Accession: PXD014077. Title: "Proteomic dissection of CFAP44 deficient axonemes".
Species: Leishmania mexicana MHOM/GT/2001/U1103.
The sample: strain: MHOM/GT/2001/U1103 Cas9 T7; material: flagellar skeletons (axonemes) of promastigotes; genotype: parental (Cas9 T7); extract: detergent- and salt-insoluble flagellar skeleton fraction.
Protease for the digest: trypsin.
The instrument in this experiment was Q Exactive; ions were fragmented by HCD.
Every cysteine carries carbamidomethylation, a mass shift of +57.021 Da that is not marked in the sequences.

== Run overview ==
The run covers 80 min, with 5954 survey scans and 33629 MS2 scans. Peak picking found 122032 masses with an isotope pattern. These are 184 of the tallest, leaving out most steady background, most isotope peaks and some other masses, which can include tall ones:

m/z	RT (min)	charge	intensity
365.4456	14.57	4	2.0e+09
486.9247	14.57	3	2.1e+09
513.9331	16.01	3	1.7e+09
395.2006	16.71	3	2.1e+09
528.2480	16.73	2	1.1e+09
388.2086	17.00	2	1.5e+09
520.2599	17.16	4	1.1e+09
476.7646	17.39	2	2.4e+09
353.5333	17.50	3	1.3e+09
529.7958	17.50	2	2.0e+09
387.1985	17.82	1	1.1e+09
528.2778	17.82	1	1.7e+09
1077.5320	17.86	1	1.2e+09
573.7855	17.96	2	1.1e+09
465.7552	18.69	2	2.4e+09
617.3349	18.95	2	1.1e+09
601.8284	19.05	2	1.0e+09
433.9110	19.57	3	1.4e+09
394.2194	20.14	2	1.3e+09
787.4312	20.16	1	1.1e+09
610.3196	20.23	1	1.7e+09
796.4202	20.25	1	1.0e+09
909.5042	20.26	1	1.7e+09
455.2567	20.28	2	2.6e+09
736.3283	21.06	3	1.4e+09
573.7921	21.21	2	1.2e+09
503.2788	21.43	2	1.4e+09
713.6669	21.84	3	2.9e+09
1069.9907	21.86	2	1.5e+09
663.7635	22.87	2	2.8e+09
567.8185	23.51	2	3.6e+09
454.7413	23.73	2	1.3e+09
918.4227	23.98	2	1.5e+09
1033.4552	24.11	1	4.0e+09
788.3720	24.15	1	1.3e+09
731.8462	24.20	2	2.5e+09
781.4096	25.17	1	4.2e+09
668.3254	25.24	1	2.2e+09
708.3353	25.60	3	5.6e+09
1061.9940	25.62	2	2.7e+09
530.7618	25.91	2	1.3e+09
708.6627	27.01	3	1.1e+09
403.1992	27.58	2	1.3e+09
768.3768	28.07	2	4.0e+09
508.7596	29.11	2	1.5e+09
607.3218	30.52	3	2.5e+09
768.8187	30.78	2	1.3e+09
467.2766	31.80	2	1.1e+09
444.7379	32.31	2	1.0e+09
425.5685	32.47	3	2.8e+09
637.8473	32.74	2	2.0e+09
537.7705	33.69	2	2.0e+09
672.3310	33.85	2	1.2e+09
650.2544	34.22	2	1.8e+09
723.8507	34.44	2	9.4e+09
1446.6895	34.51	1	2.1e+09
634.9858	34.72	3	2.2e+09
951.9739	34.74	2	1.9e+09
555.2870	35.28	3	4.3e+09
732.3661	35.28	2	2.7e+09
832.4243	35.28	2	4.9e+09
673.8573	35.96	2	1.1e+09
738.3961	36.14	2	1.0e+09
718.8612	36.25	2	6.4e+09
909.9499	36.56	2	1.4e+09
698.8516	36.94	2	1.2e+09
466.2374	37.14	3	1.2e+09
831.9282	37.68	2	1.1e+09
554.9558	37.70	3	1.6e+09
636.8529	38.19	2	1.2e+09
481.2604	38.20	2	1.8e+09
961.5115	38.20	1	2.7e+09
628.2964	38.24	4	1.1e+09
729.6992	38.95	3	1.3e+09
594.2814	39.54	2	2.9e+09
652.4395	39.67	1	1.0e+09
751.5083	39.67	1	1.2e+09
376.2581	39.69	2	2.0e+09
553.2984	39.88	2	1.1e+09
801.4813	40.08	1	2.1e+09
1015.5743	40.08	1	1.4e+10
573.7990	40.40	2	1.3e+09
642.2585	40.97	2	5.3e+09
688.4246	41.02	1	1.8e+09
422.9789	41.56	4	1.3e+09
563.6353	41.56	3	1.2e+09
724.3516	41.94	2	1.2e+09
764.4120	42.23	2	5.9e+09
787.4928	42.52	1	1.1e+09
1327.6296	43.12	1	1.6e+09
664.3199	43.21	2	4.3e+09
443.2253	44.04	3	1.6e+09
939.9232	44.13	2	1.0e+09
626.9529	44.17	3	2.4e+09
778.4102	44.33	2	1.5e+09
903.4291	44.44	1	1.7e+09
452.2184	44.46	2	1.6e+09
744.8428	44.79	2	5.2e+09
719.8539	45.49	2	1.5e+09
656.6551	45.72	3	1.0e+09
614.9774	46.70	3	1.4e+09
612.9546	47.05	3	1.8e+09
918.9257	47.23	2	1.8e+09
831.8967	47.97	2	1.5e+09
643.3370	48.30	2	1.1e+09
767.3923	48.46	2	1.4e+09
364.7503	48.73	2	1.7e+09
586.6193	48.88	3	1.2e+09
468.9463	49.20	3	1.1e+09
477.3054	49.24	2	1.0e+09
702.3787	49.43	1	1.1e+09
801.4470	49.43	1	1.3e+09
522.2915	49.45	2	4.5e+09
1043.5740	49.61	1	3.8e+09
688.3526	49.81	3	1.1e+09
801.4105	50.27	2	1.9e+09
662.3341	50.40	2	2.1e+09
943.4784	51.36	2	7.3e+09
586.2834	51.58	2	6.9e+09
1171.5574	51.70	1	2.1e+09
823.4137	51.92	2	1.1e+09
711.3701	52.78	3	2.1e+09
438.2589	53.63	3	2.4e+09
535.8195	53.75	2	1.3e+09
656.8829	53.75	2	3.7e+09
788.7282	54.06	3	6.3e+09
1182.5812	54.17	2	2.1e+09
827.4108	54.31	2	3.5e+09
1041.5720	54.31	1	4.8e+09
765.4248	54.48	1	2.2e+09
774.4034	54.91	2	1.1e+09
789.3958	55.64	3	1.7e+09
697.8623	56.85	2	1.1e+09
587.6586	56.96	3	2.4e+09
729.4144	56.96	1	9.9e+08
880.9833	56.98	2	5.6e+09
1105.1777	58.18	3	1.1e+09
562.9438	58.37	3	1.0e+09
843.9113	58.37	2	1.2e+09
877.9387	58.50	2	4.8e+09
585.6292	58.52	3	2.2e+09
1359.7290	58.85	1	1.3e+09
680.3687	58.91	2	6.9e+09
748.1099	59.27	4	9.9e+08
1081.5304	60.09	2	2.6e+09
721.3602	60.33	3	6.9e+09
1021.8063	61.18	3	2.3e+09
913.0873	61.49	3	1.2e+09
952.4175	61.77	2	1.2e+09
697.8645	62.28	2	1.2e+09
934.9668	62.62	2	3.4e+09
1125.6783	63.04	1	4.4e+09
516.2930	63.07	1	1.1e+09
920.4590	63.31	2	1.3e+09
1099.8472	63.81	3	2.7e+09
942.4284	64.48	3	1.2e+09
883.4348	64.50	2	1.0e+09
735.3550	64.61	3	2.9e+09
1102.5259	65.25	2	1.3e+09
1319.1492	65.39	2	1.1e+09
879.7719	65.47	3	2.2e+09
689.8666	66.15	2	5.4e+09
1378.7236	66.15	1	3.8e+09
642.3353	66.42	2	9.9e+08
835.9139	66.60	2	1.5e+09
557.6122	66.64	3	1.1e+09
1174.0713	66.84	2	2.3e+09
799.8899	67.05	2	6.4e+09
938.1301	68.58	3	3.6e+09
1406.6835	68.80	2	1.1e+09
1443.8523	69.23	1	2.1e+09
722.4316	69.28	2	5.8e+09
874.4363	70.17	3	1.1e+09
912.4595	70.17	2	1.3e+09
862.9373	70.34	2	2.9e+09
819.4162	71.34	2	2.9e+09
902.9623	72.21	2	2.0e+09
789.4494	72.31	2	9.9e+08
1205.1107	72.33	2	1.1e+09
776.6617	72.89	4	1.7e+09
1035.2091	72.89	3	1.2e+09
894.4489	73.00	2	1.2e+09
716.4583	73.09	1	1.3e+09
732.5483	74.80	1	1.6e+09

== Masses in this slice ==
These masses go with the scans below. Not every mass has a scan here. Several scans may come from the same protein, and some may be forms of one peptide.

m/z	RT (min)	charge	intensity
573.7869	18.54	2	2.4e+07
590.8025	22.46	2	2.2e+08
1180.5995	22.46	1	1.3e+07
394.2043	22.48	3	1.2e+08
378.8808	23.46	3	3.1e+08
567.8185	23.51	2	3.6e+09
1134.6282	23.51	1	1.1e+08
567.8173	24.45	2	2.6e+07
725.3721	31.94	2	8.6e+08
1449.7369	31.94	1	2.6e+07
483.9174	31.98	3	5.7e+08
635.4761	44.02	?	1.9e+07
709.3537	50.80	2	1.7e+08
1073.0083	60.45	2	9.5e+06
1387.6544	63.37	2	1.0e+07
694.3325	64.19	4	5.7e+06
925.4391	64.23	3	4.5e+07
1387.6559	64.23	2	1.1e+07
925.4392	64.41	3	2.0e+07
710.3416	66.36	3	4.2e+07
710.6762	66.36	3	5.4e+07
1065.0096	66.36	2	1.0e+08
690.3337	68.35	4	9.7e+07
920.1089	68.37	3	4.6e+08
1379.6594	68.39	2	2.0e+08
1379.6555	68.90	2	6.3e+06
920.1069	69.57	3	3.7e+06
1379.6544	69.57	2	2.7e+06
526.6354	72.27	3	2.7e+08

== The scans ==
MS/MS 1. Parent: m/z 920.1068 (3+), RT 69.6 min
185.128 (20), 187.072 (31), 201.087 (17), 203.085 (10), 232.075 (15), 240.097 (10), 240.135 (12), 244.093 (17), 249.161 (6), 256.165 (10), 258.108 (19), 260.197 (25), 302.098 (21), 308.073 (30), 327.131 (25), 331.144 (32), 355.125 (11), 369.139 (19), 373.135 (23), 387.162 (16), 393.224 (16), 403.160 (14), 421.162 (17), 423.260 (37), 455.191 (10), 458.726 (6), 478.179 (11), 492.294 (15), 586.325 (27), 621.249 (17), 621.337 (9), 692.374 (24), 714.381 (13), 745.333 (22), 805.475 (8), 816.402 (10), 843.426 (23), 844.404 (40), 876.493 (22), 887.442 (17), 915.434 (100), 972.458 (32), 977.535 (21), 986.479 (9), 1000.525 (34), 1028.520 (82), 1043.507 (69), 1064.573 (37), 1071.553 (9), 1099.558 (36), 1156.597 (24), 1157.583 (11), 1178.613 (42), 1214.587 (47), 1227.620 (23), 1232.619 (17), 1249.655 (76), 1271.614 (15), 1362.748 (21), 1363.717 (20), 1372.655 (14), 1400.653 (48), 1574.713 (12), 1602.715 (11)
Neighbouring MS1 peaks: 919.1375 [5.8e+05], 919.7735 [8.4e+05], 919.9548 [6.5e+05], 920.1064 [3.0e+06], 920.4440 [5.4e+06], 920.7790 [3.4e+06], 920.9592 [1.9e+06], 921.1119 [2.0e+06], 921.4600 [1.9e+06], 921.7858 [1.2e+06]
Fragment annotation:
185.128	internal AI
187.072	internal AD
201.087	internal AE
203.085	internal MA
232.075	b2
240.097	internal EQ-18
244.093	internal ADG
256.165	internal AIA
258.108	internal EQ
260.197	y2
302.098	internal DGE
373.135	internal ADGE
423.260	y3
455.191	internal QYY
586.325	y4
714.381	y5
745.333	b6
816.402	a7
843.426	y6
844.404	b7
887.442	a8
915.434	b8
972.458	y7
1000.525	a9
1028.520	b9
1043.507	y8
1099.558	b10
1156.597	y9
1214.587	b11
1227.620	y10
1271.614	b12
1372.655	a13
1400.653	b13
1602.715	b15
Putative peptide: ACEIRDVAIADGEMAIAEEQYYIK, near certain, 99%

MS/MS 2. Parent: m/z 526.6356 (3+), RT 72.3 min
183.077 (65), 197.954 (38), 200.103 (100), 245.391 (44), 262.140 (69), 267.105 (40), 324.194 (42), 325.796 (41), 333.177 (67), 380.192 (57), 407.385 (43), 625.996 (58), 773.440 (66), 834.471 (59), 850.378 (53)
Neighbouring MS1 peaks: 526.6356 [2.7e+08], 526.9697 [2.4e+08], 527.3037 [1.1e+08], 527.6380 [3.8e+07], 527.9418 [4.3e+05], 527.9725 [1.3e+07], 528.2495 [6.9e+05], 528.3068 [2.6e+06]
Fragment annotation:
183.077	b2-17
200.103	b2
262.140	y2
333.177	y3
380.192	internal LEH
773.440	y7
Putative peptide: AQLLEHLVELVADK, very likely, 90%

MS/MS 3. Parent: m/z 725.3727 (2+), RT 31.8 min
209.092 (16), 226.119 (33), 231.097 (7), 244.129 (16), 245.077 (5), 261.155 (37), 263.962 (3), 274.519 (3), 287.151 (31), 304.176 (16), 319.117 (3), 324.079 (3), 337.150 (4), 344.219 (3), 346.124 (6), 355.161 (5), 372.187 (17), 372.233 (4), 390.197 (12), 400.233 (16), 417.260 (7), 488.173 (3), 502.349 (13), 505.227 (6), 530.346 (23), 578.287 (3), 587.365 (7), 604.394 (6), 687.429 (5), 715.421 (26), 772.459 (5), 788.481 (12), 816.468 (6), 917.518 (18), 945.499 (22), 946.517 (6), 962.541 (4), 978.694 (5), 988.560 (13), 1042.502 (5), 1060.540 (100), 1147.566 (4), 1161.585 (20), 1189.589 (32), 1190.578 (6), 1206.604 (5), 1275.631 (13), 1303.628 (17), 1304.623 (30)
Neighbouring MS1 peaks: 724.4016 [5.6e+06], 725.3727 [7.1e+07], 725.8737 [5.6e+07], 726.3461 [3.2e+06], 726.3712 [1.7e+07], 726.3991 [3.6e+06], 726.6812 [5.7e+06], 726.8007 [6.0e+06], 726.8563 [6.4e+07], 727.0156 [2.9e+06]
Fragment annotation:
231.097	internal TE
244.129	y2-17
245.077	internal ED
261.155	y2
287.151	b2-17
304.176	b2
346.124	internal TED
372.187	y3-18
390.197	y3
400.233	b3-17
417.260	b3
502.349	a4
505.227	y4
530.346	b4
587.365	b5
687.429	a6
715.421	b6
788.481	a7
816.468	b7
1060.540	b9
1161.585	a10
1189.589	b10
1275.631	a11
1303.628	b11
Putative peptide: FRIIGQTEDENK, near certain, 99%

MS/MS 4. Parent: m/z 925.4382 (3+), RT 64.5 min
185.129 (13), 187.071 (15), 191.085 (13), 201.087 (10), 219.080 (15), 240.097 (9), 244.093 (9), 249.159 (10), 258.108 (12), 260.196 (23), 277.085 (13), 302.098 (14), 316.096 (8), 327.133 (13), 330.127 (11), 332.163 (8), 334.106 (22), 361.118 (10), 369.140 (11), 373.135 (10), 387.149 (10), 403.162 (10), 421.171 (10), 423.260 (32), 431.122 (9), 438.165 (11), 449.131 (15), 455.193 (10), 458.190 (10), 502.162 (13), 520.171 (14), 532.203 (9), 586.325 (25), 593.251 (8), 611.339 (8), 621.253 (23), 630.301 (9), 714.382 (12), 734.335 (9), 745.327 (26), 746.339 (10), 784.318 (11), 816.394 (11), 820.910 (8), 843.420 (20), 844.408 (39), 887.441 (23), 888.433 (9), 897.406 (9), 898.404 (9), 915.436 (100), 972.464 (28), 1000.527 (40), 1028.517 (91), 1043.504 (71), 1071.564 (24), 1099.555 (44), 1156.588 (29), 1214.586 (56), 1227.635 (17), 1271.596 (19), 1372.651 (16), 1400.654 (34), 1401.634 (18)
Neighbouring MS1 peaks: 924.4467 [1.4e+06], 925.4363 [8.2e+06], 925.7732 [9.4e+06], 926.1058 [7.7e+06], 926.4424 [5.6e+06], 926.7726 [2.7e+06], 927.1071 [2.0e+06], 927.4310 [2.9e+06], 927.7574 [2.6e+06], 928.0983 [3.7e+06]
Relative to scan 1, this peptide measures about 15.99 Da heavier. The peaks in common include that scan's y3, y4, y5, y6, y7, y8, y9 and y10.
Fragment annotation:
185.129	internal AI
187.071	internal AD
191.085	internal M[Oxidation]A-28
201.087	internal AE
219.080	internal M[Oxidation]A
240.097	internal EQ-18
244.093	internal ADG
258.108	internal EQ
260.196	y2
277.085	internal EM[Oxidation]
302.098	internal DGE
316.096	internal GEM[Oxidation]-18
327.133	internal YY
330.127	internal AEE
332.163	internal M[Oxidation]AI
334.106	internal GEM[Oxidation]
361.118	b3
369.140	internal EEQ-18
373.135	internal ADGE
387.149	internal EEQ
403.162	internal CEI
421.171	internal EQY
423.260	y3
449.131	internal DGEM[Oxidation]
455.193	internal QYY
458.190	internal AEEQ
586.325	y4
630.301	b5
714.382	y5
745.327	b6
843.420	y6
844.408	b7
887.441	a8
898.404	b8-17
915.436	b8
972.464	y7
1000.527	a9
1028.517	b9
1043.504	y8
1071.564	a10
1099.555	b10
1156.588	y9
1214.586	b11
1227.635	y10
1271.596	b12
1372.651	a13
1400.654	b13
Putative peptide: ACEIRDVAIADGEM[Oxidation]AIAEEQYYIK, near certain, 98%

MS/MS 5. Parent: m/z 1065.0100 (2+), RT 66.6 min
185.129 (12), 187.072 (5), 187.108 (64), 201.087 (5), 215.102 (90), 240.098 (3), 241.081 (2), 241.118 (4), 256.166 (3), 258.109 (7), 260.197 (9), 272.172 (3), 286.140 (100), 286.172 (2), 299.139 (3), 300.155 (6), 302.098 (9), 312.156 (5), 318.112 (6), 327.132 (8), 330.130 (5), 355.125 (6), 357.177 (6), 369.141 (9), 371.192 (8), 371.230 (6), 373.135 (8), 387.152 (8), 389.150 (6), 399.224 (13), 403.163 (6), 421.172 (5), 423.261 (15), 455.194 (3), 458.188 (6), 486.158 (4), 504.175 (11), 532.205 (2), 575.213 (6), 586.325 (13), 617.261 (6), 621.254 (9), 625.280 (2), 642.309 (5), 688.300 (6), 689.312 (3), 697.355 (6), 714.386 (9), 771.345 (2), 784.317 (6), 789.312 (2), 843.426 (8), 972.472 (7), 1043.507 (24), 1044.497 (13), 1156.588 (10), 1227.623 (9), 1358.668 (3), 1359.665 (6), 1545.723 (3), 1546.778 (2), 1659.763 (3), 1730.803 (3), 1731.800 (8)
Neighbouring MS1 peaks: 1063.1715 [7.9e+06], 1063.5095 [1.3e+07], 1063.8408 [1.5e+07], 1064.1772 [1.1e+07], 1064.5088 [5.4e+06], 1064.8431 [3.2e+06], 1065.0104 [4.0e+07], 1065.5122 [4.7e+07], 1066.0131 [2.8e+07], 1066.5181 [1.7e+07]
Compared with scan 1, this peptide measures about 629.29 Da lighter. Recurring here: scan 1's y3, y4, y5, y6, y7, y8, y9 and y10. Moved by the same mass: that scan's b8 to 286.140 (b3 here), b9 to 399.224 (b4 here), b12 to 642.309 (b7 here), b13 to 771.345 (b8 here).
Fragment annotation:
185.129	internal AI
187.072	internal AD
187.108	a2
201.087	internal AE
215.102	b2
240.098	internal EQ-18
256.166	internal AIA
258.109	internal EQ
260.197	y2
286.140	b3
299.139	internal YY-28
300.155	internal IAD
302.098	internal DGE
318.112	internal GEM
327.132	internal YY
330.130	internal AEE
357.177	internal IADG
369.141	internal EEQ-18
371.192	internal AIAD
371.230	a4
373.135	internal ADGE
387.152	internal EEQ
389.150	internal GEMA
399.224	b4
403.163	internal EQY-18
421.172	internal EQY
423.261	y3
455.194	internal QYY
458.188	internal AEEQ
586.325	y4
642.309	b7
697.355	y5-17
714.386	y5
771.345	b8
843.426	y6
972.472	y7
1043.507	y8
1156.588	y9
1227.623	y10
1358.668	y11
1659.763	y14
1730.803	y15
Putative peptide: DVAIADGEMAIAEEQYYIK, near certain, 99%

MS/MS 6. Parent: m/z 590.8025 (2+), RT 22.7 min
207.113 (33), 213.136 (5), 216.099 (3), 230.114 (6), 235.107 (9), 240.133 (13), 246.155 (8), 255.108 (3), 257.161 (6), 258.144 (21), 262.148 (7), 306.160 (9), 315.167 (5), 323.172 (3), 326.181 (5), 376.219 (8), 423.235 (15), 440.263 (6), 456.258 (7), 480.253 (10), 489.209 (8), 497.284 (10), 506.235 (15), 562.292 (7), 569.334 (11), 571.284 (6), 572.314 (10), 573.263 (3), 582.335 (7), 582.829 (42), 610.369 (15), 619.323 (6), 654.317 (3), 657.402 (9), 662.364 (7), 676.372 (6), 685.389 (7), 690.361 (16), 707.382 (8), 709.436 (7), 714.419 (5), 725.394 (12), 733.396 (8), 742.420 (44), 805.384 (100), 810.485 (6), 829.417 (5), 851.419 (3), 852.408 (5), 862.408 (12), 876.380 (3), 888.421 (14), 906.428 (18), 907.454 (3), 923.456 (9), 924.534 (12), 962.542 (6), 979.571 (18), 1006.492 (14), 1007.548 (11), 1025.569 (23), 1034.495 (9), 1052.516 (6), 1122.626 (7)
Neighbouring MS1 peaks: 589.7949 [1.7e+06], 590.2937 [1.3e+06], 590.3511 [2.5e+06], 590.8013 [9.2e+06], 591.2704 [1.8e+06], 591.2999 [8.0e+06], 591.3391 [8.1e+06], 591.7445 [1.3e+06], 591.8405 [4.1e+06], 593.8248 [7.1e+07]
Fragment annotation:
207.113	a2
235.107	b2
257.161	y2-18
258.144	y2-17
376.219	y3
456.258	internal DRIA
489.209	b4-17
506.235	b4
562.292	y5
619.323	b5
662.364	a6
690.361	b6
805.384	b7
888.421	b8-18
906.428	b8
1006.492	a9
1034.495	b9
Putative peptide: SFDRIADTQK, near certain, 99%

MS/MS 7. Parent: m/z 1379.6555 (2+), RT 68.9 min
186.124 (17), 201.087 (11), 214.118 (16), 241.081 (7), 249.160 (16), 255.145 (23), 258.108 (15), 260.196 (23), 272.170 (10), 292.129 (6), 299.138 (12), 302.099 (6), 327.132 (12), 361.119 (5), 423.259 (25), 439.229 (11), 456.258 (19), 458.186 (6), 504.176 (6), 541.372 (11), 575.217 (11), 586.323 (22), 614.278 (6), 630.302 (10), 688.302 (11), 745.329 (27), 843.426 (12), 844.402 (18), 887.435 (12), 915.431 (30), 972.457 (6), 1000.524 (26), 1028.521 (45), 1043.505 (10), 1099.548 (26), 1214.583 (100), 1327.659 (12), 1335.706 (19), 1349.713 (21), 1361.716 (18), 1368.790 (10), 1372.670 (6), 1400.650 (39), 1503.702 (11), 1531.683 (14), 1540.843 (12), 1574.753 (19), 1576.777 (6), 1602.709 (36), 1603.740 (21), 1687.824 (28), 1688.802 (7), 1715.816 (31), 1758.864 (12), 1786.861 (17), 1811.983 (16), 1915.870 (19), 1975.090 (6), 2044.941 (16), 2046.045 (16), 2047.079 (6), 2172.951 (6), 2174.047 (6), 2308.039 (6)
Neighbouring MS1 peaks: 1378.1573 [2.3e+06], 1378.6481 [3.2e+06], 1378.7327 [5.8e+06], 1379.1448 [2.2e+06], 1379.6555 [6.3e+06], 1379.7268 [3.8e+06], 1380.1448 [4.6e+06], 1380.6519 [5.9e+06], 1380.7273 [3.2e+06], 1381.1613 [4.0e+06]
Same neutral mass as scan 1, in a different charge state. Shared peaks include that scan's b13, b15, y2, y3, y4, y6, y7 and y8.
Fragment annotation:
201.087	internal AE
258.108	internal EQ
260.196	y2
292.129	internal QY
299.138	internal YY-28
302.099	internal DGE
327.132	internal YY
361.119	b3
423.259	y3
458.186	internal AEEQ
586.323	y4
630.302	b5
745.329	b6
843.426	y6
844.402	b7
887.435	a8
915.431	b8
972.457	y7
1000.524	a9
1028.521	b9
1043.505	y8
1099.548	b10
1214.583	b11
1400.650	b13
1531.683	b14
1602.709	b15
1687.824	a16
1715.816	b16
1786.861	b17
1915.870	b18
2044.941	b19
2172.951	b20
Putative peptide: ACEIRDVAIADGEMAIAEEQYYIK, near certain, 99%

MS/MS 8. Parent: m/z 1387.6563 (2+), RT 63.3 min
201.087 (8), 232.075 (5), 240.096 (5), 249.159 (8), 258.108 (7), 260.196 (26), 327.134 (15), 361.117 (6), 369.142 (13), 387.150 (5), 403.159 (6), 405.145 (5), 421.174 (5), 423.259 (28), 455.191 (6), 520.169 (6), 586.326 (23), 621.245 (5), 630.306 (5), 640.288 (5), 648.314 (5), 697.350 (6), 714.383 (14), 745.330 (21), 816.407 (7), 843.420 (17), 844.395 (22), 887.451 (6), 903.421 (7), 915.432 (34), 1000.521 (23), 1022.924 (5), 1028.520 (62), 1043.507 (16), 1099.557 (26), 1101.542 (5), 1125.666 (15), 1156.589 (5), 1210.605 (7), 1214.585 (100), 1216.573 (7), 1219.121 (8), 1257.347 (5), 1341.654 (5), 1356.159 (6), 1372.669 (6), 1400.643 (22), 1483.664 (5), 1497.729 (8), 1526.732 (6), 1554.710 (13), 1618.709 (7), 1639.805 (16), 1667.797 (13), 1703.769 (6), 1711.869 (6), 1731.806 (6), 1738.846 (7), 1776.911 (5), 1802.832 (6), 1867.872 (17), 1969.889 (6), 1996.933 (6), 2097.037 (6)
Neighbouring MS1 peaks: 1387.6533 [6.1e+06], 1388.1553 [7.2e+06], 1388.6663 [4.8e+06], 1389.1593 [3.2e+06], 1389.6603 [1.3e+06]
Same neutral mass as scan 4, in a different charge state. Recurring here: scan 4's b13, y2, y3, y4, y5, y6, y8 and y9.
Fragment annotation:
201.087	internal AE
232.075	b2
240.096	internal EQ-18
258.108	internal EQ
260.196	y2
327.134	internal YY
361.117	b3
369.142	internal EEQ-18
387.150	internal EEQ
403.159	internal EQY-18
405.145	internal GEM[Oxidation]A
421.174	internal EQY
423.259	y3
455.191	internal QYY
586.326	y4
630.306	b5
697.350	y5-17
714.383	y5
745.330	b6
816.407	a7
843.420	y6
844.395	b7
915.432	b8
1000.521	a9
1028.520	b9
1043.507	y8
1099.557	b10
1156.589	y9
1210.605	y10-17
1214.585	b11
1400.643	b13
1618.709	b15
1667.797	b16-64
1731.806	b16
1738.846	b17-64
1802.832	b17
1867.872	b18-64
1996.933	b19-64
Putative peptide: ACEIRDVAIADGEM[Oxidation]AIAEEQYYIK, near certain, 99%

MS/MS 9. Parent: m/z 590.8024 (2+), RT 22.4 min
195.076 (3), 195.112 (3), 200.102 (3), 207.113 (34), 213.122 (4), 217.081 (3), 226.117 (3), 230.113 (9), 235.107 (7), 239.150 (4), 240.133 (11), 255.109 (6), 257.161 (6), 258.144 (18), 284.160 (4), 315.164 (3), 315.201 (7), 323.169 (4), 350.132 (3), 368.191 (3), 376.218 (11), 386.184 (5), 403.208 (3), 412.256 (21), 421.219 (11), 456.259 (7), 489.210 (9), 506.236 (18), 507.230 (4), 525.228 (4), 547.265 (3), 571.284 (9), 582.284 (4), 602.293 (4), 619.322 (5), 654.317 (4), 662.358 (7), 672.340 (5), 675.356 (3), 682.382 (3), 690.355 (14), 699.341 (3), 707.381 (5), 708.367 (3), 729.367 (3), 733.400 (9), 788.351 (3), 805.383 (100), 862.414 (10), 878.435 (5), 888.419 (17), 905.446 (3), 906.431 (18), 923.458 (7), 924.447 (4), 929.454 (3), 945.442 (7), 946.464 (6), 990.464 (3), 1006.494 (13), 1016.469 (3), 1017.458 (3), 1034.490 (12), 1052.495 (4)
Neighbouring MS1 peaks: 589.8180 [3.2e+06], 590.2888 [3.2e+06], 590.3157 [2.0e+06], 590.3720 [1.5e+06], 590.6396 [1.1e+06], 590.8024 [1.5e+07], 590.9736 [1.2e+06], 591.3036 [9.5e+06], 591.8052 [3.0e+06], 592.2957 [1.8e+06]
Same precursor as scan 6 and at about the same time. Shared peaks include scan 6's b2, b4, b5, b6, b7, b8, b9 and y3.
Fragment annotation:
207.113	a2
217.081	internal DT
230.113	internal TQ
235.107	b2
257.161	y2-18
258.144	y2-17
350.132	b3
376.218	y3
456.259	internal DRIA
489.210	b4-17
506.236	b4
582.284	p-17^2
602.293	b5-17
619.322	b5
662.358	a6
672.340	b6-18
690.355	b6
788.351	b7-17
805.383	b7
878.435	a8
888.419	b8-18
906.431	b8
1006.494	a9
1016.469	b9-18
1017.458	b9-17
1034.490	b9
Putative peptide: SFDRIADTQK, near certain, 99%

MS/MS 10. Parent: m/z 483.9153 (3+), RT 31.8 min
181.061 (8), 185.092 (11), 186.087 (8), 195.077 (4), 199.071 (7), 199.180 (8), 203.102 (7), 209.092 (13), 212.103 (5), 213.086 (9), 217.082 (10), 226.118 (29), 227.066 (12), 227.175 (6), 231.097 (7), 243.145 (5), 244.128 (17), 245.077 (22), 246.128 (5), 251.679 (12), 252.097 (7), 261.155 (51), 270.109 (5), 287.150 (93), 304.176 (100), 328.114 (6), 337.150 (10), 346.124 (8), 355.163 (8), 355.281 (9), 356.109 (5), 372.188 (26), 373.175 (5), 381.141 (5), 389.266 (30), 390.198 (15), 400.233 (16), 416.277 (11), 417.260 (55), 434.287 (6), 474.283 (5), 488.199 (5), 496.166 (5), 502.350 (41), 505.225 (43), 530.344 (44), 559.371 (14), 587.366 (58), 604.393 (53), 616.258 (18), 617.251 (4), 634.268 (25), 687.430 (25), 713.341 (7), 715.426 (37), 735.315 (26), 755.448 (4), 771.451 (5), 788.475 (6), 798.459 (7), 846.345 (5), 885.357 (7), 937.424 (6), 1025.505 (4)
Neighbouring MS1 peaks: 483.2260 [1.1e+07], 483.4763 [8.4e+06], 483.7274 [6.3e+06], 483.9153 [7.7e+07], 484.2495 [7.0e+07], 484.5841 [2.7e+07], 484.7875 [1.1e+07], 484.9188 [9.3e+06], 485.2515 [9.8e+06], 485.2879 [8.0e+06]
Same neutral mass as scan 3, at another charge and at about the same time. Shared peaks include scan 3's b2, b3, b4, b5, b6, y2, y3 and y4.
Fragment annotation:
186.087	internal GQ
199.180	internal II-28
203.102	internal TE-28
213.086	internal TE-18
217.082	internal ED-28
227.066	internal ED-18
227.175	internal II
231.097	internal TE
243.145	y2-18
244.128	y2-17
245.077	internal ED
261.155	y2
287.150	b2-17
304.176	b2
328.114	internal TED-18
346.124	internal TED
372.188	y3-18
373.175	y3-17
389.266	a3
390.198	y3
400.233	b3-17
417.260	b3
488.199	y4-17
502.350	a4
505.225	y4
530.344	b4
559.371	a5
587.366	b5
616.258	y5-18
634.268	y5
687.430	a6
715.426	b6
735.315	y6
798.459	b7-18
846.345	y7-17
Putative peptide: FRIIGQTEDENK, near certain, 99%

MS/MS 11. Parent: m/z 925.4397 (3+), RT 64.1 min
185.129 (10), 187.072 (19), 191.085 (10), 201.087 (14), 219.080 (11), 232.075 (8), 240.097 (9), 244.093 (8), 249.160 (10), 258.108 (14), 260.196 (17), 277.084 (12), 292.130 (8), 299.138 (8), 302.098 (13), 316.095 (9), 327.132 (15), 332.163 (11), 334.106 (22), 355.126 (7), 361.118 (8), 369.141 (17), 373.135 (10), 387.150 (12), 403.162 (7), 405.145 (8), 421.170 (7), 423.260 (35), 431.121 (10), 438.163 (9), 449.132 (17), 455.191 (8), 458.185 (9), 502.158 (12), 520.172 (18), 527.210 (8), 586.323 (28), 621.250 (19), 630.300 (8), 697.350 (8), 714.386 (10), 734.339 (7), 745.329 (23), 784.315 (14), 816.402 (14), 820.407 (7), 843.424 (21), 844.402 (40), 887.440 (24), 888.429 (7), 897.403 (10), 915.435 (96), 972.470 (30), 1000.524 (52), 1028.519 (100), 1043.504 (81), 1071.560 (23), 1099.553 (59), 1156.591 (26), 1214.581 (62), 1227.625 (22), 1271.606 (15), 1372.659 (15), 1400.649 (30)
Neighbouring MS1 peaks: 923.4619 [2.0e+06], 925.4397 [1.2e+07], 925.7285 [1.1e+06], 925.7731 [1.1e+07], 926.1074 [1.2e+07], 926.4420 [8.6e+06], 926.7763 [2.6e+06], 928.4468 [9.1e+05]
The same neutral mass as scan 8, in a different charge state. The peaks in common include that scan's b13, y2, y3, y4, y5, y6, y8 and y9.
Fragment annotation:
185.129	internal AI
187.072	internal AD
191.085	internal M[Oxidation]A-28
201.087	internal AE
219.080	internal M[Oxidation]A
232.075	b2
240.097	internal EQ-18
244.093	internal ADG
258.108	internal EQ
260.196	y2
277.084	internal EM[Oxidation]
292.130	internal QY
299.138	internal YY-28
302.098	internal DGE
316.095	internal GEM[Oxidation]-18
327.132	internal YY
332.163	internal M[Oxidation]AI
334.106	internal GEM[Oxidation]
361.118	b3
369.141	internal EEQ-18
373.135	internal ADGE
387.150	internal EEQ
403.162	internal CEI
405.145	internal GEM[Oxidation]A
421.170	internal EQY
423.260	y3
449.132	internal DGEM[Oxidation]
455.191	internal QYY
458.185	internal AEEQ
586.323	y4
630.300	b5
697.350	y5-17
714.386	y5
745.329	b6
816.402	a7
843.424	y6
844.402	b7
887.440	a8
915.435	b8
972.470	y7
1000.524	a9
1028.519	b9
1043.504	y8
1071.560	a10
1099.553	b10
1156.591	y9
1214.581	b11
1227.625	y10
1271.606	b12
1372.659	a13
1400.649	b13
Putative peptide: ACEIRDVAIADGEM[Oxidation]AIAEEQYYIK, near certain, 99%

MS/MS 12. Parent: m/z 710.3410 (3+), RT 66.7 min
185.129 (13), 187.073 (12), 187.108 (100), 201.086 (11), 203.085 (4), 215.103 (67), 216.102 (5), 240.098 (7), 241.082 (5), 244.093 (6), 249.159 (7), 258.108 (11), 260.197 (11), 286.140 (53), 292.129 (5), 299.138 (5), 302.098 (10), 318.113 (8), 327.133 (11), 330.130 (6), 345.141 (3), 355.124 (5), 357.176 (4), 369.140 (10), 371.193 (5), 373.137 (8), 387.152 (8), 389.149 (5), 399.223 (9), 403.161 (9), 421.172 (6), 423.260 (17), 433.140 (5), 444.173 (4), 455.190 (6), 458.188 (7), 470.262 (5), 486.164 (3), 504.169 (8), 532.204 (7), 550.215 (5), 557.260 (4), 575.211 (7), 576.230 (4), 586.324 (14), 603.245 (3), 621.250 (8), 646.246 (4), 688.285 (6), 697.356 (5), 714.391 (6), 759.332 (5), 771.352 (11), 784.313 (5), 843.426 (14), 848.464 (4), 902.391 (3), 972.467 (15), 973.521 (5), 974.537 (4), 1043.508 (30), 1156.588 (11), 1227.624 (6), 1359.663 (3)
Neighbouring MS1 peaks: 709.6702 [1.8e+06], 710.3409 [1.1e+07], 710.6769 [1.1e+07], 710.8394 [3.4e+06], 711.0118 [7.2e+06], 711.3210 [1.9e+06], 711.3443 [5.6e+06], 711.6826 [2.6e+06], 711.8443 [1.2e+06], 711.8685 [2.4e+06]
The same neutral mass as scan 5, at another charge and at about the same time. Shared peaks include scan 5's y2, y3, y4, y6, y7, y8, y9 and y10.
Fragment annotation:
185.129	internal AI
187.073	internal AD
187.108	a2
201.086	internal AE
203.085	internal MA
215.103	b2
240.098	internal EQ-18
244.093	internal ADG
258.108	internal EQ
260.197	y2
286.140	b3
292.129	internal QY
299.138	internal YY-28
302.098	internal DGE
318.113	internal GEM
327.133	internal YY
330.130	internal AEE
357.176	internal IADG
369.140	internal EEQ-18
371.193	internal AIAD
373.137	internal ADGE
387.152	internal EEQ
389.149	internal GEMA
399.223	b4
403.161	internal EQY-18
421.172	internal EQY
423.260	y3
433.140	internal DGEM
455.190	internal QYY
458.188	internal AEEQ
470.262	b5
550.215	internal EEQY
586.324	y4
697.356	y5-17
771.352	b8
843.426	y6
902.391	b9
972.467	y7
1043.508	y8
1156.588	y9
1227.624	y10
Putative peptide: DVAIADGEMAIAEEQYYIK, near certain, 99%

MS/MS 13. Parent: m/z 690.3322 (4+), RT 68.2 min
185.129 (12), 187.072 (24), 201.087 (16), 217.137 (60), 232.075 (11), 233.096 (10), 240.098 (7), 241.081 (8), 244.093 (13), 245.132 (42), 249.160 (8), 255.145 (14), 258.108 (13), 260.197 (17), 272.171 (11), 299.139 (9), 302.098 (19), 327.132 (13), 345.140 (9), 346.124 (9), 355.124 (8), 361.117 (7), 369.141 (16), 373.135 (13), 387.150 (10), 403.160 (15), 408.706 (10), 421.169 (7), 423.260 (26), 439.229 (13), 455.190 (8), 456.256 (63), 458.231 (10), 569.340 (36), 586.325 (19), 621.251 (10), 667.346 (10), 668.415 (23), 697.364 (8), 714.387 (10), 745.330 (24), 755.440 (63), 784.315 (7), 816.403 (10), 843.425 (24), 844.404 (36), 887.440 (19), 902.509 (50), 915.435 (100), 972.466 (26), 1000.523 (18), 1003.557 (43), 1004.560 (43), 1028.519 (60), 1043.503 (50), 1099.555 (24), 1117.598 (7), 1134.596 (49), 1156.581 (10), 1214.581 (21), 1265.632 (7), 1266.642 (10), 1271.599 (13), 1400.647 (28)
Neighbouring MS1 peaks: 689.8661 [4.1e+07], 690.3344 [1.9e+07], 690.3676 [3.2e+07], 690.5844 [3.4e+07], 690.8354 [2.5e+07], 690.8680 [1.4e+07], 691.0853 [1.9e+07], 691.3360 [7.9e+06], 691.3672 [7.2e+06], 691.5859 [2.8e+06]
Same neutral mass as scan 1, in a different charge state. The peaks in common include that scan's y2, y3, y4, y5, y6, y7, y8 and y9.
Fragment annotation:
232.075	b2
244.093	internal ADG
260.197	y2
302.098	internal DGE
361.117	b3
369.141	internal EEQ-18
373.135	internal ADGE
387.150	internal EEQ
403.160	internal EQY-18
421.169	internal EQY
423.260	y3
455.190	internal QYY
586.325	y4
714.387	y5
745.330	b6
816.403	a7
843.425	y6
844.404	b7
887.440	a8
915.435	b8
972.466	y7
1000.523	a9
1028.519	b9
1043.503	y8
1099.555	b10
1156.581	y9
1214.581	b11
1271.599	b12
1400.647	b13
Putative peptide: ACEIRDVAIADGEMAIAEEQYYIK, near certain, 99%
Likely co-fragmented peptide: IMMTFSVIPSPR, 2+, precursor 689.86. Ions: b2 245.132, y2 272.171, y4 456.256, y5 569.340, y7 755.440, y8 902.509, y9 1003.557, y10 1134.596, y11 1265.632

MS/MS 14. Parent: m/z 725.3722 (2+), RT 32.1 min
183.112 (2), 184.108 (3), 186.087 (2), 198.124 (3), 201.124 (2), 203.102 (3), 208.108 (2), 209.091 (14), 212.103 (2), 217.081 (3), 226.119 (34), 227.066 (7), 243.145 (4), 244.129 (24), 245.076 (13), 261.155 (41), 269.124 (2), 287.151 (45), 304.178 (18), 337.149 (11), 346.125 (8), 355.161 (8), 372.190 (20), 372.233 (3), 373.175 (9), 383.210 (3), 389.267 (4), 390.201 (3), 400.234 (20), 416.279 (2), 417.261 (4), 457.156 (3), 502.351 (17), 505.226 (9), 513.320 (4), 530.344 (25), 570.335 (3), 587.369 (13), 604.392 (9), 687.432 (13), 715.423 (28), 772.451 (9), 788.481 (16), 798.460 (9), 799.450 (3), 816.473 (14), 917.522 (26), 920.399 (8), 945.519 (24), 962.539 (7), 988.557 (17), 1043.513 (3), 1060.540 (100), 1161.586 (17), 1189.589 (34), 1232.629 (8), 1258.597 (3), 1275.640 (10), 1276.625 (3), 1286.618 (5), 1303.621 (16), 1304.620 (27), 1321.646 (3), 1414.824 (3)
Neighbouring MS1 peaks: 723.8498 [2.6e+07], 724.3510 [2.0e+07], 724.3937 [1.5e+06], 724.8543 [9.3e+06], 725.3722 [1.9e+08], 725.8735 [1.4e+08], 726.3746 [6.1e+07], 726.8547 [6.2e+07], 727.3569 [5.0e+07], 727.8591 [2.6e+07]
The same precursor as scan 3 and at about the same time. Recurring here: scan 3's b6, b7, b9, b10, b11, y2, y3 and y4.
Fragment annotation:
186.087	internal GQ
217.081	internal ED-28
227.066	internal ED-18
243.145	y2-18
244.129	y2-17
245.076	internal ED
261.155	y2
287.151	b2-17
304.178	b2
346.125	internal TED
372.190	y3-18
373.175	y3-17
389.267	a3
390.201	y3
400.234	b3-17
417.261	b3
502.351	a4
505.226	y4
513.320	b4-17
530.344	b4
570.335	b5-17
587.369	b5
687.432	a6
715.423	b6
788.481	a7
798.460	b7-18
799.450	b7-17
816.473	b7
917.522	a8
920.399	y8
945.519	b8
1043.513	b9-17
1060.540	b9
1161.586	a10
1189.589	b10
1275.640	a11
1286.618	b11-17
1303.621	b11
Putative peptide: FRIIGQTEDENK, near certain, 99%

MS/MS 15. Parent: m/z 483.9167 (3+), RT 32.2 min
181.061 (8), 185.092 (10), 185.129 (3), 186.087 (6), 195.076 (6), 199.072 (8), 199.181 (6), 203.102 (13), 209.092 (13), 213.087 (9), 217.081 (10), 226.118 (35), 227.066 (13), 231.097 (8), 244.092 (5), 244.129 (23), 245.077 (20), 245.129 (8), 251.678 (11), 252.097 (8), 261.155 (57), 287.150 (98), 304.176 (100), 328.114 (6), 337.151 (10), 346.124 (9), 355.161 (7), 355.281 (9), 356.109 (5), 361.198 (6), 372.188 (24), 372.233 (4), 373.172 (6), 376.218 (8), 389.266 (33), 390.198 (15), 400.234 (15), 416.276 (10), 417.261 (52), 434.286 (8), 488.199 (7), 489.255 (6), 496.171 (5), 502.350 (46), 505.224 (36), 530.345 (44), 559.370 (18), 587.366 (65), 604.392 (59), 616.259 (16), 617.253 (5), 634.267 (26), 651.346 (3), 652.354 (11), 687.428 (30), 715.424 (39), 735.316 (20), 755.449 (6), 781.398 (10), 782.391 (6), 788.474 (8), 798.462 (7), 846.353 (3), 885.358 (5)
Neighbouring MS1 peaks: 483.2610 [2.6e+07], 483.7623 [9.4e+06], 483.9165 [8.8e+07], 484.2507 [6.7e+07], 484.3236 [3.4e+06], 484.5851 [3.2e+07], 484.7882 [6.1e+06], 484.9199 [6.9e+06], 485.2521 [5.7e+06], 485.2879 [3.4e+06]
Same neutral mass as scan 14, at another charge and at about the same time. Recurring here: scan 14's b2, b3, b4, b5, b6, y2, y3 and y4.
Fragment annotation:
186.087	internal GQ
203.102	internal TE-28
213.087	internal TE-18
217.081	internal ED-28
227.066	internal ED-18
231.097	internal TE
244.092	internal EN
244.129	y2-17
245.077	internal ED
261.155	y2
287.150	b2-17
304.176	b2
328.114	internal TED-18
346.124	internal TED
372.188	y3-18
373.172	y3-17
389.266	a3
390.198	y3
400.234	b3-17
417.261	b3
488.199	y4-17
502.350	a4
505.224	y4
530.345	b4
559.370	a5
587.366	b5
616.259	y5-18
634.267	y5
687.428	a6
715.424	b6
735.316	y6
798.462	b7-18
846.353	y7-17
Putative peptide: FRIIGQTEDENK, near certain, 99%

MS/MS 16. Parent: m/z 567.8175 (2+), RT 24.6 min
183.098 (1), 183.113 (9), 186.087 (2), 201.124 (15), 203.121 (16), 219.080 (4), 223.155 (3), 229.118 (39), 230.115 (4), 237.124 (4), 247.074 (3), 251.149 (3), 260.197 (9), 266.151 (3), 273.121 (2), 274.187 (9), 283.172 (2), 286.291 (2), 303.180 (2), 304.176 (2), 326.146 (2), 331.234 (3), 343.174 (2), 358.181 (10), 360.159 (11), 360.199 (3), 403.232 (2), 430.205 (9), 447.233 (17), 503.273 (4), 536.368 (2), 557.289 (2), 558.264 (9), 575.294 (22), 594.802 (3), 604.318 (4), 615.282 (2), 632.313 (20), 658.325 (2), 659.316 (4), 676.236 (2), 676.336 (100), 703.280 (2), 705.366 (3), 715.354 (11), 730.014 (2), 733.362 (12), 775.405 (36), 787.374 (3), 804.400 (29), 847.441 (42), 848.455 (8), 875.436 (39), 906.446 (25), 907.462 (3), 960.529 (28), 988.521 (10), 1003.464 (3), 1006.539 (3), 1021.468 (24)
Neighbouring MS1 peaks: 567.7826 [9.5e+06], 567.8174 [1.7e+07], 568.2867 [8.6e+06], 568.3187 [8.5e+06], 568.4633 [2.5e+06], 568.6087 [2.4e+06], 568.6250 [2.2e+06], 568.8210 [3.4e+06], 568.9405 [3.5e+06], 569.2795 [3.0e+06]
Fragment annotation:
260.197	y2
331.234	y3
503.273	b4
604.318	a5
615.282	b5-17
632.313	b5
705.366	a6
715.354	b6-18
733.362	b6
787.374	b7-17
804.400	b7
847.441	a8
875.436	b8
960.529	a9
988.521	b9
Putative peptide: RAFQETAALK, near certain, 99%
Likely co-fragmented peptide: LDMVTQSGQR, 2+, precursor 567.78. Ions: b2 229.118, y2 303.180, b3 360.159, y3 360.199, y4 447.233, y5 575.294, y6 676.336, y7 775.405, y8 906.446, y9 1021.468

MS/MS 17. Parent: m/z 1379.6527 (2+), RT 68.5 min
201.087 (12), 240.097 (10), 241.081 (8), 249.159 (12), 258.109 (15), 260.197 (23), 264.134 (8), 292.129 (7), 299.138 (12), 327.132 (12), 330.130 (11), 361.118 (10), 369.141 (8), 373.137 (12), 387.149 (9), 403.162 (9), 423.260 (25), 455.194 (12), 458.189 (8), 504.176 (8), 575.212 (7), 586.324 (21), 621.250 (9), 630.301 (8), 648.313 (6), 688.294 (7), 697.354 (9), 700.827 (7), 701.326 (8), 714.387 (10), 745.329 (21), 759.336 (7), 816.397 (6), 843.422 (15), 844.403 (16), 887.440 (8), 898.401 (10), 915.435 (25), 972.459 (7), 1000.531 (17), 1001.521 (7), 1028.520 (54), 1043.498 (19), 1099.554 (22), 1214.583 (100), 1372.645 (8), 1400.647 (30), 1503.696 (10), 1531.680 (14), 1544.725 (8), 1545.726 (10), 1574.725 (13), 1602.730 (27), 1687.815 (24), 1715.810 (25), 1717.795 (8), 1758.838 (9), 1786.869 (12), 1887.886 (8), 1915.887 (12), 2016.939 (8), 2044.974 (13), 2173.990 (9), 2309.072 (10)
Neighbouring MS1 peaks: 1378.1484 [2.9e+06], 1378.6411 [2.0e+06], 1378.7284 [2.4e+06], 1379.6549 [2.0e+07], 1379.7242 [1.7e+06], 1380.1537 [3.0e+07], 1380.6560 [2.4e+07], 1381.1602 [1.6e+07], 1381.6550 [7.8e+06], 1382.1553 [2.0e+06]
The same precursor as scan 7 and at about the same time. Recurring here: that scan's b16, b18, y2, y3, y4, y6, y7 and y8.
Fragment annotation:
201.087	internal AE
240.097	internal EQ-18
258.109	internal EQ
260.197	y2
264.134	internal QY-28
292.129	internal QY
299.138	internal YY-28
327.132	internal YY
330.130	internal AEE
361.118	b3
369.141	internal EEQ-18
373.137	internal ADGE
387.149	internal EEQ
403.162	internal CEI
423.260	y3
455.194	internal QYY
458.189	internal AEEQ
586.324	y4
630.301	b5
697.354	y5-17
700.827	b13^2
701.326	b13^2+i
714.387	y5
745.329	b6
816.397	a7
843.422	y6
844.403	b7
887.440	a8
898.401	b8-17
915.435	b8
972.459	y7
1028.520	b9
1043.498	y8
1099.554	b10
1214.583	b11
1372.645	a13
1400.647	b13
1503.696	a14
1531.680	b14
1544.725	y13
1545.726	y13+i
1574.725	a15
1602.730	b15
1687.815	a16
1715.810	b16
1887.886	a18
1915.887	b18
Putative peptide: ACEIRDVAIADGEMAIAEEQYYIK, near certain, 99%

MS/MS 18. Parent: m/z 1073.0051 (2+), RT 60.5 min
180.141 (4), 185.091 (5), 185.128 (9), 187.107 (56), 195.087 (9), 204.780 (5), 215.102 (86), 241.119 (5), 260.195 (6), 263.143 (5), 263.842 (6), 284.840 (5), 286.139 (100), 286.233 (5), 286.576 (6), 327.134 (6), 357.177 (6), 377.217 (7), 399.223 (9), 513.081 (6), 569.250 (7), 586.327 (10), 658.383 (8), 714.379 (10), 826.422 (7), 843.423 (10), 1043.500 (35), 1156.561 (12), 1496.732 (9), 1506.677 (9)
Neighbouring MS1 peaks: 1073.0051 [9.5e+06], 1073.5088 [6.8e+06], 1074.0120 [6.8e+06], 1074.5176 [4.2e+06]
Relative to scan 5, the neutral mass is about 15.99 Da heavier. The peaks in common include scan 5's b2, b3, b4, y2, y4, y5, y6 and y8.
Fragment annotation:
185.128	internal AI
187.107	a2
215.102	b2
260.195	y2
286.139	b3
327.134	internal YY
357.177	internal IADG
399.223	b4
586.327	y4
714.379	y5
843.423	y6
1043.500	y8
1496.732	y13-64
Putative peptide: DVAIADGEM[Oxidation]AIAEEQYYIK, very likely, 90%

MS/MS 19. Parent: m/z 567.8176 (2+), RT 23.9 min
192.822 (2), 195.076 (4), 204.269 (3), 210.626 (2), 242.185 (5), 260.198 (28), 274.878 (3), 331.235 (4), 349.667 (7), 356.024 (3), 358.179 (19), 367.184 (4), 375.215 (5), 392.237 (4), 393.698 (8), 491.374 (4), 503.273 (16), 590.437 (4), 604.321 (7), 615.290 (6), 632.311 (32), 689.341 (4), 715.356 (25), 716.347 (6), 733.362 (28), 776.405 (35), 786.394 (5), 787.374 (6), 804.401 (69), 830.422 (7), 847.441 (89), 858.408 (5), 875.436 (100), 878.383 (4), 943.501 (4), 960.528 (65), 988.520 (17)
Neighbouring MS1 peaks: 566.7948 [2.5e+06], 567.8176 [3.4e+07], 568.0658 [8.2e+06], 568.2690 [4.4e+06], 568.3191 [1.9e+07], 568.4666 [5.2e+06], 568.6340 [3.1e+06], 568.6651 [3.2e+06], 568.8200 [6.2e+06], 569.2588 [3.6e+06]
The same precursor as scan 16. Recurring here: scan 16's b4, b5, b6, b7, b8, b9, y2 and y3.
Fragment annotation:
242.185	y2-18
260.198	y2
331.235	y3
358.179	b6-18^2
367.184	b6^2
375.215	b3
393.698	b7-18^2
503.273	b4
604.321	a5
615.290	b5-17
632.311	b5
715.356	b6-18
733.362	b6
776.405	a7
786.394	b7-18
787.374	b7-17
804.401	b7
847.441	a8
858.408	b8-17
875.436	b8
960.528	a9
988.520	b9
Putative peptide: RAFQETAALK, near certain, 99%

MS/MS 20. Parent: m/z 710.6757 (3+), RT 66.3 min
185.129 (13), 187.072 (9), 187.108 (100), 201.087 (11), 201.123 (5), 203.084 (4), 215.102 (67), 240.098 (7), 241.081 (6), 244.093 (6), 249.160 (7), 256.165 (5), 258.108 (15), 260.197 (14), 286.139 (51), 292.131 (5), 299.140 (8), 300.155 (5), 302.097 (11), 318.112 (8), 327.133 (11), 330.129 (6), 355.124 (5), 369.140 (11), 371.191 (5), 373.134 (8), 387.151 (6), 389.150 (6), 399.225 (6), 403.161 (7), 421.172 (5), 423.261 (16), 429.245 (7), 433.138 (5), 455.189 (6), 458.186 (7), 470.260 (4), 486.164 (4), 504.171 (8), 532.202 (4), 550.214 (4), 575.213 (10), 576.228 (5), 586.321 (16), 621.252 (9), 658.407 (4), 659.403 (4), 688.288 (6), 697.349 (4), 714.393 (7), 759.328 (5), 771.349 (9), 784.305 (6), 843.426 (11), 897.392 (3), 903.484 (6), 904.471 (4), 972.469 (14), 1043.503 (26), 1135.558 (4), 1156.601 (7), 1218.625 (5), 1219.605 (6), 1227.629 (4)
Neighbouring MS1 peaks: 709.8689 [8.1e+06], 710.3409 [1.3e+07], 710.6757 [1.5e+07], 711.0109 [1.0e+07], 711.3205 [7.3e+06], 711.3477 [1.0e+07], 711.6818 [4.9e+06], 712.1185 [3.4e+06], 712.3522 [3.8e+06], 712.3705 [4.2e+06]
Fragment annotation:
185.129	internal AI
187.072	internal AD
187.108	a2
201.087	internal AE
203.084	internal MA
215.102	b2
240.098	internal EQ-18
244.093	internal ADG
256.165	internal AIA
258.108	internal EQ
260.197	y2
286.139	b3
292.131	internal QY
299.140	internal YY-28
300.155	internal IAD
302.097	internal DGE
318.112	internal GEM
327.133	internal YY
330.129	internal AEE
369.140	internal EEQ-18
371.191	internal AIAD
373.134	internal ADGE
387.151	internal EEQ
389.150	internal GEMA
399.225	b4
403.161	internal EQY-18
421.172	internal EQY
423.261	y3
433.138	internal DGEM
455.189	internal QYY
458.186	internal AEEQ
470.260	b5
550.214	internal EEQY
586.321	y4
697.349	y5-17
771.349	b8
843.426	y6
972.469	y7
1043.503	y8
1156.601	y9
1227.629	y10
Putative peptide: DVAIADGEMAIAEEQYYIK at M+1, near certain, 99%

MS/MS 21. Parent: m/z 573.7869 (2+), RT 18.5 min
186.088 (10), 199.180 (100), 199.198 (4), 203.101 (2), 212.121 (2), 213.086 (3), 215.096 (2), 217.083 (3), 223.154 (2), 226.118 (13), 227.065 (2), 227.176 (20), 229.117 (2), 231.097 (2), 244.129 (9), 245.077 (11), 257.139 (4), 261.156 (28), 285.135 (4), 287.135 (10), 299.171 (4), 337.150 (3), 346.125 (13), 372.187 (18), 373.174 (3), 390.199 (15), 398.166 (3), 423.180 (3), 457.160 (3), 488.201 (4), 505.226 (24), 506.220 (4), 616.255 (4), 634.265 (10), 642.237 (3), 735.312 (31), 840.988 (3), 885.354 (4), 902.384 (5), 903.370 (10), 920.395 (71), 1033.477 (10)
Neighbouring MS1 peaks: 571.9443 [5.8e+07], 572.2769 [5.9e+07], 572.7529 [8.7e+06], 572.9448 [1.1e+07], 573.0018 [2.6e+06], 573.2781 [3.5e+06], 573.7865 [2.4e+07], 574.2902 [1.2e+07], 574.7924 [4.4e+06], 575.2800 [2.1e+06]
Relative to scan 10, this peptide measures about 303.16 Da lighter. The peaks in common include that scan's y2, y3, y4, y5 and y6. Moved by the same mass: that scan's b4 to 227.176 (b2 here).
Fragment annotation:
186.088	internal GQ
199.180	a2
203.101	internal TE-28
213.086	internal TE-18
217.083	internal ED-28
227.065	internal ED-18
227.176	b2
231.097	internal TE
244.129	y2-17
245.077	internal ED
261.156	y2
287.135	internal GQT
299.171	internal IGQ
346.125	internal TED
372.187	y3-18
373.174	y3-17
390.199	y3
423.180	y7-18^2
488.201	y4-17
505.226	y4
616.255	y5-18
634.265	y5
735.312	y6
902.384	y8-18
903.370	y8-17
920.395	y8
1033.477	y9
Putative peptide: IIGQTEDENK, near certain, 99%

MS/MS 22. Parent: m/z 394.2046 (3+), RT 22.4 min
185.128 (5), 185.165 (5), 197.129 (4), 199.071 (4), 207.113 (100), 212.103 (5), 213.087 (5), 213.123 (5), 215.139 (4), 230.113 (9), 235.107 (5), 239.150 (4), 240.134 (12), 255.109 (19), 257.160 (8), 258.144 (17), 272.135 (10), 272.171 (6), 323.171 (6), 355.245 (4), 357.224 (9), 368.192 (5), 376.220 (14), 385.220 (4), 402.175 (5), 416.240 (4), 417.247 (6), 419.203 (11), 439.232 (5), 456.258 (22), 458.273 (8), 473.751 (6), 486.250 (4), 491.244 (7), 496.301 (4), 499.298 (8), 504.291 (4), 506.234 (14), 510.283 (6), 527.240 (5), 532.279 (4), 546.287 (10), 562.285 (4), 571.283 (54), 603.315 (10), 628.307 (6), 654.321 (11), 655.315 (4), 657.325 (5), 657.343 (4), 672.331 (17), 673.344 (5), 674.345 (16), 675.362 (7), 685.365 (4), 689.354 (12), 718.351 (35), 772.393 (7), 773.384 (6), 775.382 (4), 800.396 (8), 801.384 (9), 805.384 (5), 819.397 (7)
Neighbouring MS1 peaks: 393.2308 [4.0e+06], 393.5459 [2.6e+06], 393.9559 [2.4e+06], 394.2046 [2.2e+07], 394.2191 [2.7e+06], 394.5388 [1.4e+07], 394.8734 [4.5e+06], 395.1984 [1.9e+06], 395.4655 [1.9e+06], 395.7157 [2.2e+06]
The same neutral mass as scan 6, in a different charge state and at about the same time. The peaks in common include scan 6's b2, b4, b7, y3 and y5.
Fragment annotation:
207.113	a2
235.107	b2
257.160	y2-18
258.144	y2-17
376.220	y3
385.220	internal DRI
416.240	y7^2
419.203	internal FDR
456.258	internal DRIA
473.751	y8^2
491.244	y4
506.234	b4
562.285	y5
675.362	y6
805.384	b7
Putative peptide: SFDRIADTQK, near certain, 99%

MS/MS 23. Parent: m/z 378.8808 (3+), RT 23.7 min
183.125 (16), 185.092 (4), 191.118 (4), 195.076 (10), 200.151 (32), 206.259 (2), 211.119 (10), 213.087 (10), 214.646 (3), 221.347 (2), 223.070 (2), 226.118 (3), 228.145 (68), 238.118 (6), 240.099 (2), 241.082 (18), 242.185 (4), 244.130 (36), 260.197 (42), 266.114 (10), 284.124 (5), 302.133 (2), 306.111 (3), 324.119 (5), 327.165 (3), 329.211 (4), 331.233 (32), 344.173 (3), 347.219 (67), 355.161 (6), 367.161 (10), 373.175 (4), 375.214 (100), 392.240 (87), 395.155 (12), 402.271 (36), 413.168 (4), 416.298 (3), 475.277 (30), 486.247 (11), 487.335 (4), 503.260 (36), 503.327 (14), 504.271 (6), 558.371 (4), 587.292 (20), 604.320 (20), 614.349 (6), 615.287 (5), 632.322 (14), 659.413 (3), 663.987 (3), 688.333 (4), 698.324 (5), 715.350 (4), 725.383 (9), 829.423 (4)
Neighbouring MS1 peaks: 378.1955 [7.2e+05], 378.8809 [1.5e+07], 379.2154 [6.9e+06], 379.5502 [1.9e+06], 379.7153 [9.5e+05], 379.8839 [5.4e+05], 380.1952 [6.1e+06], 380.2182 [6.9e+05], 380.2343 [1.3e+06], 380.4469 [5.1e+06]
The same neutral mass as scan 19, at another charge and at about the same time. Recurring here: scan 19's b3, y2 and y3.
Fragment annotation:
200.151	a2
211.119	b2-17
226.118	internal TAA-18
228.145	b2
242.185	y2-18
244.130	internal TAA
260.197	y2
284.124	internal ETA-18
302.133	internal ETA
331.233	y3
347.219	a3
373.175	internal ETAA
375.214	b3
402.271	y4
486.247	b4-17
614.349	y6-18
615.287	b5-17
715.350	b6-18
Putative peptide: RAFQETAALK, near certain, 99%

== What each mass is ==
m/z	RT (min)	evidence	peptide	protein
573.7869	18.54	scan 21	IIGQTEDENK	Paraflagellar rod protein 2C (E9AQV6)
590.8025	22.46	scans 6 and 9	SFDRIADTQK	Paraflagellar rod protein 2C (E9AQV6)
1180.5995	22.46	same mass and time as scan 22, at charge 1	SFDRIADTQK	Paraflagellar rod protein 2C (E9AQV6)
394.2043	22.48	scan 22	SFDRIADTQK	Paraflagellar rod protein 2C (E9AQV6)
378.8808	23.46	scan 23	RAFQETAALK	Paraflagellar rod protein 2C (E9AQV6)
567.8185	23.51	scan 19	RAFQETAALK	Paraflagellar rod protein 2C (E9AQV6)
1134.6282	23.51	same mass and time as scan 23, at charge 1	RAFQETAALK	Paraflagellar rod protein 2C (E9AQV6)
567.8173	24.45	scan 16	RAFQETAALK	Paraflagellar rod protein 2C (E9AQV6)
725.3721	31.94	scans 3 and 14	FRIIGQTEDENK	Paraflagellar rod protein 2C (E9AQV6)
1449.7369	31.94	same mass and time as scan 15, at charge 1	FRIIGQTEDENK	Paraflagellar rod protein 2C (E9AQV6)
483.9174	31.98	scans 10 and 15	FRIIGQTEDENK	Paraflagellar rod protein 2C (E9AQV6)
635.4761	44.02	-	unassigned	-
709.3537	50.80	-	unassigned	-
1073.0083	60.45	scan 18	DVAIADGEM[Oxidation]AIAEEQYYIK	Paraflagellar rod protein 2C (E9AQV6)
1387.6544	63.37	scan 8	ACEIRDVAIADGEM[Oxidation]AIAEEQYYIK	Paraflagellar rod protein 2C (E9AQV6)
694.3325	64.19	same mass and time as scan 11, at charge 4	ACEIRDVAIADGEM[Oxidation]AIAEEQYYIK	Paraflagellar rod protein 2C (E9AQV6)
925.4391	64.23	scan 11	ACEIRDVAIADGEM[Oxidation]AIAEEQYYIK	Paraflagellar rod protein 2C (E9AQV6)
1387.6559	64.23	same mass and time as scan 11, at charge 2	ACEIRDVAIADGEM[Oxidation]AIAEEQYYIK	Paraflagellar rod protein 2C (E9AQV6)
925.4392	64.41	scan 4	ACEIRDVAIADGEM[Oxidation]AIAEEQYYIK	Paraflagellar rod protein 2C (E9AQV6)
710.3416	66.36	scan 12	DVAIADGEMAIAEEQYYIK	Paraflagellar rod protein 2C (E9AQV6)
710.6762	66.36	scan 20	DVAIADGEMAIAEEQYYIK at M+1	Paraflagellar rod protein 2C (E9AQV6)
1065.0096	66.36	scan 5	DVAIADGEMAIAEEQYYIK	Paraflagellar rod protein 2C (E9AQV6)
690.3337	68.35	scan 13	ACEIRDVAIADGEMAIAEEQYYIK	Paraflagellar rod protein 2C (E9AQV6)
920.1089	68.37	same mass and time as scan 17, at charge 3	ACEIRDVAIADGEMAIAEEQYYIK	Paraflagellar rod protein 2C (E9AQV6)
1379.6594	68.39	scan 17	ACEIRDVAIADGEMAIAEEQYYIK	Paraflagellar rod protein 2C (E9AQV6)
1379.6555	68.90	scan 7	ACEIRDVAIADGEMAIAEEQYYIK	Paraflagellar rod protein 2C (E9AQV6)
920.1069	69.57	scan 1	ACEIRDVAIADGEMAIAEEQYYIK	Paraflagellar rod protein 2C (E9AQV6)
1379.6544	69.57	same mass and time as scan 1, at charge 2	ACEIRDVAIADGEMAIAEEQYYIK	Paraflagellar rod protein 2C (E9AQV6)
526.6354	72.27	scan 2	AQLLEHLVELVADK	Paraflagellar rod protein 2C (E9AQV6)

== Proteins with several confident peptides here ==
- Scans 1, 2, 3, 4, 5, 6, 7, 8, 9, 10, 11, 12, 13, 14, 15, 16, 17, 18, 19, 20, 21, 22 and 23: 7 peptides of Paraflagellar rod protein 2C (LMXM_16_1430, E9AQV6). These scans cover residues 283-352 of its 668 residues.